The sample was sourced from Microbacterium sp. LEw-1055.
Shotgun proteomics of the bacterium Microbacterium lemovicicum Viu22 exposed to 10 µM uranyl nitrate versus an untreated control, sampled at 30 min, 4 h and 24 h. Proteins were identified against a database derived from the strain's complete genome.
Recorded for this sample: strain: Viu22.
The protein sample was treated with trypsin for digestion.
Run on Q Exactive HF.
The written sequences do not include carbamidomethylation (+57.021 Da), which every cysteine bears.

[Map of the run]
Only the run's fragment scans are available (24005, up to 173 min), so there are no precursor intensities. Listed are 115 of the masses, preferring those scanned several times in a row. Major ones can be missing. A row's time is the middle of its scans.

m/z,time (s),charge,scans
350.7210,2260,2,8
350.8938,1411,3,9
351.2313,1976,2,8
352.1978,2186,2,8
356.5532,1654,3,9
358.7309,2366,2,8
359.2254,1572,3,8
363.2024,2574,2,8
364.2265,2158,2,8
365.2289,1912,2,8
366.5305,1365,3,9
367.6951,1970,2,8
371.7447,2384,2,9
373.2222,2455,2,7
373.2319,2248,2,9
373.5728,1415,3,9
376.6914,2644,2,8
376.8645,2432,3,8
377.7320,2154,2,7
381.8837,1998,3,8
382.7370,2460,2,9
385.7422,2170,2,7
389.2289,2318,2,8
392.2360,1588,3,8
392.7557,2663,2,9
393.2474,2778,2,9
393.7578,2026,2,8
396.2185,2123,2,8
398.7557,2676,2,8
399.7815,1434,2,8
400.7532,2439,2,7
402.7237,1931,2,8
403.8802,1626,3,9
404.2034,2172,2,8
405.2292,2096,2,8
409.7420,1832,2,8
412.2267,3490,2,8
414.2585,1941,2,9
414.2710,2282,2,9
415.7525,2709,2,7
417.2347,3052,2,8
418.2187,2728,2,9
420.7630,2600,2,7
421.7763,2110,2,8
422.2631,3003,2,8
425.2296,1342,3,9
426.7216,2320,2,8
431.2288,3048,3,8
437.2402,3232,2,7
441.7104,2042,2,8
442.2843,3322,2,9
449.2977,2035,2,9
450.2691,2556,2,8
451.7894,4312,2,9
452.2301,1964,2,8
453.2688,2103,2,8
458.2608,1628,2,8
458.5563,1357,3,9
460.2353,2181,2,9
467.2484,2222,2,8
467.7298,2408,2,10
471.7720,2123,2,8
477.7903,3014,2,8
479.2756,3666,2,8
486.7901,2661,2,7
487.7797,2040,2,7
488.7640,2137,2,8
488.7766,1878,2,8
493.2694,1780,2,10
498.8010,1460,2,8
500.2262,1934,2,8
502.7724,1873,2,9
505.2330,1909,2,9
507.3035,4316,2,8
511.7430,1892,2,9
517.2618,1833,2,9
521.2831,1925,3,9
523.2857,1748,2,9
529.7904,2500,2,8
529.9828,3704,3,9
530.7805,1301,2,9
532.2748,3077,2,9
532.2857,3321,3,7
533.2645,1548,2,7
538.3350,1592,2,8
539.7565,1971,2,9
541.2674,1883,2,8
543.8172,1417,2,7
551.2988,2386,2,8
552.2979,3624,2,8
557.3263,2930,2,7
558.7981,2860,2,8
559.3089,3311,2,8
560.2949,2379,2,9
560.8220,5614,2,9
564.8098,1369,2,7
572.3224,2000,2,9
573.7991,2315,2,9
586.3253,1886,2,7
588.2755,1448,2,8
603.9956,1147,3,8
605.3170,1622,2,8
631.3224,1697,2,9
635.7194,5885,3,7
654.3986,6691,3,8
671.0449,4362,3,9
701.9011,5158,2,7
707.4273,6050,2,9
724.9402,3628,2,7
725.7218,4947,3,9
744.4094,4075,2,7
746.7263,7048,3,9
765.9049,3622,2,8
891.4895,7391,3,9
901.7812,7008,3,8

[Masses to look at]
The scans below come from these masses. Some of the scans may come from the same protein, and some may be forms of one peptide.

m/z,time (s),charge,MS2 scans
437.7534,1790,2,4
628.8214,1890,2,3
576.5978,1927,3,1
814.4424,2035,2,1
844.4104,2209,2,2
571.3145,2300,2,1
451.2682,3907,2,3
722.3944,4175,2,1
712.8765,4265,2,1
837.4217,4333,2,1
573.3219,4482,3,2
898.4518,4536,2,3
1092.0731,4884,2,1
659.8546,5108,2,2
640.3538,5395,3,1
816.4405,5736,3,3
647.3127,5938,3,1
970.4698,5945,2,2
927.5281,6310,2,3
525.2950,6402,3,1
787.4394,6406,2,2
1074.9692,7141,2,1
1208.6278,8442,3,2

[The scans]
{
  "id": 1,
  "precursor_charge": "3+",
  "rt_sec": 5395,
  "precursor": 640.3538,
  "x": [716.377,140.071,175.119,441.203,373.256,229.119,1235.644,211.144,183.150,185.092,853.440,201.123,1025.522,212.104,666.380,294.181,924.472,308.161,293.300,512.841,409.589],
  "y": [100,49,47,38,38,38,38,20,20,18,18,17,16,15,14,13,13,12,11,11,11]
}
Proposed peptide: QTIDLLPLTAHPMDVVR (0.90)
Peak assignments: 175.119 (y1), 183.150 (int. LP-CO), 201.123 (int. ID-CO), 211.144 (int. LP), 212.104 (b2-H2O), 229.119 (int. ID), 373.256 (y3), 441.203 (b4-NH3), 666.380 (b6-H2O), 716.377 (y6), 853.440 (y7), 924.472 (y8), 1025.522 (y9)

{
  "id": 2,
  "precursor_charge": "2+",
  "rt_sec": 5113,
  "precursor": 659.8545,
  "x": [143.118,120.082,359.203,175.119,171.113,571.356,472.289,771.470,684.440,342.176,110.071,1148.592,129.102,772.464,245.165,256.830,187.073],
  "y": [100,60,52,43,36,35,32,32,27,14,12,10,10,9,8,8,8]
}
Proposed peptide: AVDDFSLVIPSR (0.85); else AVDDFSLVLPSR (0.10)
The sequence fits with Ile and with Leu.
Protein: ABC-type quaternary amine transporter (RSA3_11860, A0A147F6L1, Microbacterium testaceum)
Peak assignments for the leading candidate: 120.082 (imm(F)), 143.118 (a2), 171.113 (b2), 175.119 (y1), 342.176 (y3-NH3), 359.203 (y3), 472.289 (y4), 571.356 (y5), 684.440 (y6), 771.470 (y7), 1148.592 (y10)

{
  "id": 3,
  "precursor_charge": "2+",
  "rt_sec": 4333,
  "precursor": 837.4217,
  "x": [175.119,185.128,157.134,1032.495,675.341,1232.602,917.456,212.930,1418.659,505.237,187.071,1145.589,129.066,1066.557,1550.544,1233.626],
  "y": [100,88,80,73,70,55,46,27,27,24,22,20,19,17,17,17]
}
Proposed peptide: IAAGESLDELGLSQDR (0.99)
Peak assignments: 129.066 (int. AG), 157.134 (a2), 175.119 (y1), 185.128 (b2), 187.071 (int. GE), 505.237 (y4), 675.341 (y6), 1032.495 (y9), 1145.589 (y10), 1232.602 (y11)

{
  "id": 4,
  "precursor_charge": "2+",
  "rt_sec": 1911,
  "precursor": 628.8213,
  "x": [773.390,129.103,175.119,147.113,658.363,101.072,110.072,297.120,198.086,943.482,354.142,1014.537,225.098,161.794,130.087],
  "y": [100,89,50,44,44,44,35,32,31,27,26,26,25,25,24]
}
Proposed peptide: QNAGLDAAAQAAR (0.90)
Peak assignments: 101.072 (a1), 175.119 (y1), 225.098 (b2-H2O), 297.120 (b3-NH3), 354.142 (b4-NH3), 658.363 (y7), 773.390 (y8), 943.482 (y10), 1014.537 (y11)

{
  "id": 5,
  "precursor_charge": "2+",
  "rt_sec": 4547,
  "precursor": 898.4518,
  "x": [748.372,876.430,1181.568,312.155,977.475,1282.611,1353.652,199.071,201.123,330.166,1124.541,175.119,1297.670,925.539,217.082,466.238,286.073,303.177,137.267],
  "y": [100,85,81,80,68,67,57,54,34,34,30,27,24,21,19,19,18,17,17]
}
Proposed peptide: ESLLATGFTGAPNAYQR (0.99)
Peak assignments: 175.119 (y1), 199.071 (b2-H2O), 201.123 (int. SL), 217.082 (b2), 303.177 (y2), 312.155 (b3-H2O), 330.166 (b3), 466.238 (y3), 748.372 (y6), 876.430 (y8), 977.475 (b10), 1124.541 (y10), 1181.568 (y11), 1282.611 (y12), 1353.652 (y13)

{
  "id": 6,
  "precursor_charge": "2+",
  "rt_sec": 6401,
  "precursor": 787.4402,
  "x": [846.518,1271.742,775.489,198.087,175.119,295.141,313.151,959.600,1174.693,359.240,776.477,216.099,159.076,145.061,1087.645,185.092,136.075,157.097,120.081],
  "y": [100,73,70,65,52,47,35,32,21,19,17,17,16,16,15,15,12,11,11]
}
Proposed peptide: GSASPSQLAGFLVALR (0.99)
Peak assignments: 120.081 (imm(F)), 145.061 (b2), 157.097 (int. SP-CO), 159.076 (int. SA), 175.119 (y1), 185.092 (int. SP), 198.087 (b3-H2O), 216.099 (b3), 295.141 (int. PSQ-H2O), 313.151 (int. PSQ), 359.240 (y3), 775.489 (y7), 846.518 (y8), 959.600 (y9), 1087.645 (y10), 1174.693 (y11), 1271.742 (y12)

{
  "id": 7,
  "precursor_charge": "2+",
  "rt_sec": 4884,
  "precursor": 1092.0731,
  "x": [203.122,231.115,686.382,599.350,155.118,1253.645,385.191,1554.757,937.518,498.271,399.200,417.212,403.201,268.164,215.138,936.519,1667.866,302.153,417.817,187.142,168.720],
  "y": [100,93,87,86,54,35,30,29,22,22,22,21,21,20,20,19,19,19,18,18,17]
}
Proposed peptide: VMATLLDSVTTDHISPAGNIK (0.90)
Peak assignments: 187.142 (int. TL-CO), 203.122 (a2), 215.138 (int. TL), 231.115 (b2), 302.153 (b3), 385.191 (b4-H2O), 403.201 (b4), 498.271 (b5-H2O), 599.350 (y6), 686.382 (y7), 936.519 (y9), 937.518 (y9 M+1), 1253.645 (y12), 1554.757 (y15), 1667.866 (y16)

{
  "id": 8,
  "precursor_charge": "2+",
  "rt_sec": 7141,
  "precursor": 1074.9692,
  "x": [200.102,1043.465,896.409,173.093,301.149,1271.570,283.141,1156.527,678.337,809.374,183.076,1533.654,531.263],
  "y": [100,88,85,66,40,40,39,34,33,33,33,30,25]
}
Proposed peptide: AQTAEDFDDIFSMFNQGGR (0.99)
Peak assignments: 173.093 (int. TA), 183.076 (b2-NH3), 200.102 (b2), 283.141 (b3-H2O), 301.149 (b3), 531.263 (y5), 678.337 (y6), 809.374 (y7), 896.409 (y8), 1043.465 (y9), 1271.570 (y11), 1533.654 (y13)

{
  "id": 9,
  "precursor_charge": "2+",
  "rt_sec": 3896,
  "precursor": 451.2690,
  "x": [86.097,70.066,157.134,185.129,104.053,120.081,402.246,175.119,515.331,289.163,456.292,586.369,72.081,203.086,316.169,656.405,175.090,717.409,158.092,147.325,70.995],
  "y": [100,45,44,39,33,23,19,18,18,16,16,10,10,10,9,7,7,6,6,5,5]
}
Proposed peptide: LAMAILGGR (0.99)
Peak assignments: 86.097 (imm(L/I)), 104.053 (imm(M)), 157.134 (a2), 158.092 (y1-NH3), 175.090 (int. AM-CO), 175.119 (y1), 185.129 (b2), 203.086 (int. AM), 289.163 (y3), 316.169 (b3), 402.246 (y4), 515.331 (y5), 586.369 (y6), 717.409 (y7)

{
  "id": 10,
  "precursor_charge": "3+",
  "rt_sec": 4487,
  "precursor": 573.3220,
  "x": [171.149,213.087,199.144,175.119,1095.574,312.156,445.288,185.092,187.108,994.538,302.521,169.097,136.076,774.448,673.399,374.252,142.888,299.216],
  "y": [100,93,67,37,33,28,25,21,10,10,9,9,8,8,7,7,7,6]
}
Proposed peptide: VVLPDVTGYTLDAAKR (0.99)
Peak assignments: 136.076 (imm(Y)), 171.149 (a2), 175.119 (y1), 185.092 (int. PD-CO), 199.144 (b2), 213.087 (int. PD), 312.156 (int. PDV), 374.252 (y3), 445.288 (y4), 673.399 (y6), 774.448 (y7), 994.538 (y9), 1095.574 (y10)

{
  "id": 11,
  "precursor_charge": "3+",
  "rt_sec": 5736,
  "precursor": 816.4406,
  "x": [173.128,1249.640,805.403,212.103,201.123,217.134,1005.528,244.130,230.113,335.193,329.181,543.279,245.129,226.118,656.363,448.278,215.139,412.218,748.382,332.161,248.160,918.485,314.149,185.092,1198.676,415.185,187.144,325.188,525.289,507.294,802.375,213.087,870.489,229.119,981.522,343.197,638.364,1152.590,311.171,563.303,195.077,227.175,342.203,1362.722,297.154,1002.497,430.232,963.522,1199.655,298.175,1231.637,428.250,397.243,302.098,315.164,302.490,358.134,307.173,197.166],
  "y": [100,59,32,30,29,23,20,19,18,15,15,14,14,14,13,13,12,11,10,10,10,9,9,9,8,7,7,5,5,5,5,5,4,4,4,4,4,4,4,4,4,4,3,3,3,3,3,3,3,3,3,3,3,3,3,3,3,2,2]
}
Proposed peptide: TVQTLIDADKIPFSLGGQDLSTK (0.99)
Peak assignments: 173.128 (a2), 187.144 (int. TL-CO), 201.123 (b2), 212.103 (int. QT-H2O), 215.139 (int. TL), 217.134 (int. PF-CO), 227.175 (int. LI), 229.119 (int. ID), 230.113 (int. QT), 244.130 (int. DK), 245.129 (int. PF), 248.160 (y2), 302.098 (int. DAD), 311.171 (b3-H2O), 314.149 (int. PFS-H2O), 315.164 (int. ADK), 325.188 (int. QTL-H2O), 329.181 (b3), 332.161 (int. PFS), 335.193 (y3), 342.203 (int. LID), 343.197 (int. QTL), 358.134 (int. GGQD), 412.218 (b4-H2O), 415.185 (int. IDAD), 428.250 (int. ADKI), 430.232 (b4), 448.278 (y4), 563.303 (y5), 748.382 (y7), 805.403 (y8), 918.485 (y9), 1005.528 (y10), 1152.590 (y11), 1198.676 (b11), 1231.637 (y12-H2O), 1249.640 (y12), 1362.722 (y13)

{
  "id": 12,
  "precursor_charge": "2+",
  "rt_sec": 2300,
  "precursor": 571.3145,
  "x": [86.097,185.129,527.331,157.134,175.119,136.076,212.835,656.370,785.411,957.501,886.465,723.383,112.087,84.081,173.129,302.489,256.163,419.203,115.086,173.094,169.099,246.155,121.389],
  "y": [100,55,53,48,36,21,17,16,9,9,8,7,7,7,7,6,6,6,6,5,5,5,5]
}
Proposed peptide: LAATEEPALAR (0.99)
Peak assignments: 86.097 (imm(L/I)), 112.087 (imm(R-NH3)), 157.134 (a2), 169.099 (int. PA), 173.094 (int. AT), 175.119 (y1), 185.129 (b2), 246.155 (y2), 256.163 (b3), 527.331 (y5), 656.370 (y6), 785.411 (y7), 886.465 (y8), 957.501 (y9)

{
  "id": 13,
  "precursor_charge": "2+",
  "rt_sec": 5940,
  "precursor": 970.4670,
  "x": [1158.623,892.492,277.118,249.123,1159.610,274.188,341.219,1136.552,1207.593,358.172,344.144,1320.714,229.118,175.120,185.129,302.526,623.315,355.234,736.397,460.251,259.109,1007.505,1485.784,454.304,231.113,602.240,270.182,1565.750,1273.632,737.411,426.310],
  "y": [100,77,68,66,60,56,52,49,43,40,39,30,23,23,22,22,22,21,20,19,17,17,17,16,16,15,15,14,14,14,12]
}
Proposed peptide: EFVEDLAEDGVIYGEVR (0.99)
Peak assignments: 175.120 (y1), 185.129 (int. LA), 229.118 (int. VE), 249.123 (a2), 259.109 (b2-H2O), 270.182 (int. GVI), 274.188 (y2), 277.118 (b2), 344.144 (int. VED), 358.172 (b3-H2O), 460.251 (y4), 602.240 (b5-H2O), 623.315 (y5), 736.397 (y6), 892.492 (y8), 1007.505 (y9), 1136.552 (y10), 1207.593 (y11)

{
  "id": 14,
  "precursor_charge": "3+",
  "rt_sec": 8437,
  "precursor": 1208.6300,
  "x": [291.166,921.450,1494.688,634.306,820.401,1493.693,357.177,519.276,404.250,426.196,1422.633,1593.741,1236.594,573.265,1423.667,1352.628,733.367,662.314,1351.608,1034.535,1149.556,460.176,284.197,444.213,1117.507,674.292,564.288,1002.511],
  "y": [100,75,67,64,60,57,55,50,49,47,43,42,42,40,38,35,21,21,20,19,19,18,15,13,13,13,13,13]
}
Proposed peptide: unassigned

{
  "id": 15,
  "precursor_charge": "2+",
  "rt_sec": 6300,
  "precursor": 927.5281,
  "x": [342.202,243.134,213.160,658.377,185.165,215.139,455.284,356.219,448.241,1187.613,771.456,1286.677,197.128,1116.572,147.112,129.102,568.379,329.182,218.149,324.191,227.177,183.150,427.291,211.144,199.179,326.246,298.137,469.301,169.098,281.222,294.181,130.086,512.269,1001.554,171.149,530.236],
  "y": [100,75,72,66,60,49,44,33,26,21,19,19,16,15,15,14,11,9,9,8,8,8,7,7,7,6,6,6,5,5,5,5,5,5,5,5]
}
Proposed peptide: VLELIVADTELPITEAK (0.99)
Peak assignments: 129.102 (y1-H2O), 130.086 (y1-NH3), 147.112 (y1), 183.150 (int. LP-CO), 185.165 (a2), 197.128 (int. IT-H2O), 199.179 (int. LI-CO), 211.144 (int. LP), 213.160 (b2), 215.139 (int. IT), 218.149 (y2), 227.177 (int. LI), 243.134 (int. LE), 324.191 (b3-H2O), 326.246 (int. LIV), 329.182 (y3-H2O), 342.202 (b3), 356.219 (int. LEL), 427.291 (a4), 448.241 (y4), 455.284 (b4), 469.301 (int. LELI), 512.269 (int. PITEA), 658.377 (y6), 771.456 (y7), 1001.554 (y9), 1116.572 (y10), 1187.613 (y11), 1286.677 (y12)

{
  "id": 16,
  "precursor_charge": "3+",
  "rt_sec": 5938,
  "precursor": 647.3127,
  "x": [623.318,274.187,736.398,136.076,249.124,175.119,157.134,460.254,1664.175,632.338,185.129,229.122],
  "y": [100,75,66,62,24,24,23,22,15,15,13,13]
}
Same neutral mass as scan 13, at another charge and at about the same time. Shared peaks include scan 13's y1, y2, y4, y5 and y6.
Proposed peptide: EFVEDLAEDGVIYGEVR (0.90)
Peak assignments: 136.076 (imm(Y)), 157.134 (int. LA-CO), 175.119 (y1), 185.129 (int. LA), 249.124 (a2), 274.187 (y2), 460.254 (y4), 623.318 (y5), 736.398 (y6)

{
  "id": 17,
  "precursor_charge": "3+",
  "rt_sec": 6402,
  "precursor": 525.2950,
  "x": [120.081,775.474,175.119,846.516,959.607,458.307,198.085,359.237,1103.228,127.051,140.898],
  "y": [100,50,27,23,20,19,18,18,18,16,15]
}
Same neutral mass as scan 6, at another charge and at about the same time. Recurring here: that scan's y1, y3, y7, y8 and y9.
Proposed peptide: GSASPSQLAGFLVALR (0.90)
Peak assignments: 120.081 (imm(F)), 127.051 (b2-H2O), 175.119 (y1), 198.085 (b3-H2O), 359.237 (y3), 458.307 (y4), 775.474 (y7), 846.516 (y8), 959.607 (y9)

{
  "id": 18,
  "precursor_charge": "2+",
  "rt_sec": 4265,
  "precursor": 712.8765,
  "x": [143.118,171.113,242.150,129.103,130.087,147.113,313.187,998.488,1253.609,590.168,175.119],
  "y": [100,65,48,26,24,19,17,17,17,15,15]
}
Proposed peptide: VAAAGAGPVVAAADER (0.55)
Protein: ATPase (DC432_01110, A0A2T7WX32, Microbacterium testaceum), if the peptide is right
Peak assignments: 143.118 (a2), 171.113 (b2), 175.119 (y1), 242.150 (b3), 313.187 (b4)

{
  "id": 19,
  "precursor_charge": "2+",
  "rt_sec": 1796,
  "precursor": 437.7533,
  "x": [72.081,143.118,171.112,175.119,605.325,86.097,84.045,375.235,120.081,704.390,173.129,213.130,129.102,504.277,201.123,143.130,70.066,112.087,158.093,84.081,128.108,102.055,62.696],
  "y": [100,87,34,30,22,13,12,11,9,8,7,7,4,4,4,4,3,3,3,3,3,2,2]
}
Proposed peptide: AVVTESLR (0.99)
Peak assignments: 72.081 (imm(V)), 84.045 (imm(E-H2O)), 86.097 (imm(L/I)), 102.055 (imm(E)), 112.087 (imm(R-NH3)), 143.118 (a2), 158.093 (y1-NH3), 171.112 (b2), 173.129 (int. VT-CO), 175.119 (y1), 201.123 (int. VT), 375.235 (y3), 504.277 (y4), 605.325 (y5), 704.390 (y6)

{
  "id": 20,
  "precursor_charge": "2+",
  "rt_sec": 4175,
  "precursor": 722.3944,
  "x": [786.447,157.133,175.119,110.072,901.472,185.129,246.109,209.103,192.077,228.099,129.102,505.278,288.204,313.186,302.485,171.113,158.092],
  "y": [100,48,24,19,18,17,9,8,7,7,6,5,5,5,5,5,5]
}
Proposed peptide: ALSGTLDPLASGVSR (0.90)
Peak assignments: 157.133 (a2), 158.092 (y1-NH3), 175.119 (y1), 185.129 (b2), 228.099 (int. SGT-H2O), 246.109 (int. SGT), 505.278 (y5), 786.447 (y8), 901.472 (y9)

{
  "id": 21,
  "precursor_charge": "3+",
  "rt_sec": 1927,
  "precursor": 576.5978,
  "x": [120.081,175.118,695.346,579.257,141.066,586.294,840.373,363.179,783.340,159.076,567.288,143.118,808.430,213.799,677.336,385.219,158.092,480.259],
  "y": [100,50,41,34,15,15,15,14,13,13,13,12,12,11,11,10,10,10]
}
Proposed peptide: RLDSNTGGSGGFSEGMR (0.90)
Peak assignments: 120.081 (imm(F)), 141.066 (int. TG-H2O), 158.092 (y1-NH3), 159.076 (int. TG), 175.118 (y1), 363.179 (y3), 385.219 (b3), 579.257 (y5), 586.294 (b5), 783.340 (y7), 840.373 (y8)

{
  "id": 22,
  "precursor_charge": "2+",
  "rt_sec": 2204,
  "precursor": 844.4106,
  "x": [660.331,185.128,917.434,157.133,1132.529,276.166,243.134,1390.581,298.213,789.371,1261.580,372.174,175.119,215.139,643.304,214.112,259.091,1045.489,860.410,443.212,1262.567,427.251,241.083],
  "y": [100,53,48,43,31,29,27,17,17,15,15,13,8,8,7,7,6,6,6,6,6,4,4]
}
Proposed peptide: AIIEESQGAEPGTETR (0.99)
Peak assignments: 157.133 (a2), 175.119 (y1), 185.128 (b2), 215.139 (int. IE-CO), 241.083 (int. EE-H2O), 243.134 (int. IE), 259.091 (int. EE), 276.166 (y2), 298.213 (b3), 372.174 (int. IEE), 427.251 (b4), 643.304 (y6-NH3), 660.331 (y6), 789.371 (y7), 860.410 (y8), 917.434 (y9), 1045.489 (y10), 1132.529 (y11), 1261.580 (y12)

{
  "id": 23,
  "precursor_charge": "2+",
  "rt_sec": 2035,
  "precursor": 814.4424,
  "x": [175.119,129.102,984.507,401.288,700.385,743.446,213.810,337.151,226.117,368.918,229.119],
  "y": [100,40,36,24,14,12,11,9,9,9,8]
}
Proposed peptide: LDGNKVEEGREILR (0.90)
Peak assignments: 175.119 (y1), 229.119 (b2), 401.288 (y3), 700.385 (y12^2), 743.446 (y6), 984.507 (y8-NH3)

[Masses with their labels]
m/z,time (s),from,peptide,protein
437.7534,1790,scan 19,AVVTESLR,-
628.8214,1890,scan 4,QNAGLDAAAQAAR,-
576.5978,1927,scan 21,RLDSNTGGSGGFSEGMR,-
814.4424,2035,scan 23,LDGNKVEEGREILR,-
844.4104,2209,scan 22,AIIEESQGAEPGTETR,-
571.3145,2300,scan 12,LAATEEPALAR,-
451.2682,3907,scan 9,LAMAILGGR,-
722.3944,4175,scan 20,ALSGTLDPLASGVSR,-
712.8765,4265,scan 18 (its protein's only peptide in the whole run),VAAAGAGPVVAAADER (uncertain),"ATPase (A0A2T7WX32), if the peptide is right (rests on one peptide)"
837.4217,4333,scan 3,IAAGESLDELGLSQDR,-
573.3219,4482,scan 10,VVLPDVTGYTLDAAKR,-
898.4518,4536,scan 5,ESLLATGFTGAPNAYQR,-
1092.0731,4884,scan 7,VMATLLDSVTTDHISPAGNIK,-
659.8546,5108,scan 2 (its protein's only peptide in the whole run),AVDDFSLVIPSR,ABC-type quaternary amine transporter (A0A147F6L1) (rests on one peptide)
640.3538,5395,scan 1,QTIDLLPLTAHPMDVVR,-
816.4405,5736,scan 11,TVQTLIDADKIPFSLGGQDLSTK,-
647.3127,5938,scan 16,EFVEDLAEDGVIYGEVR,-
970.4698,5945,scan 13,EFVEDLAEDGVIYGEVR,-
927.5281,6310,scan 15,VLELIVADTELPITEAK,-
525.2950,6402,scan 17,GSASPSQLAGFLVALR,-
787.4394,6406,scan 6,GSASPSQLAGFLVALR,-
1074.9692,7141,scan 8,AQTAEDFDDIFSMFNQGGR,-
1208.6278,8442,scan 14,unassigned,-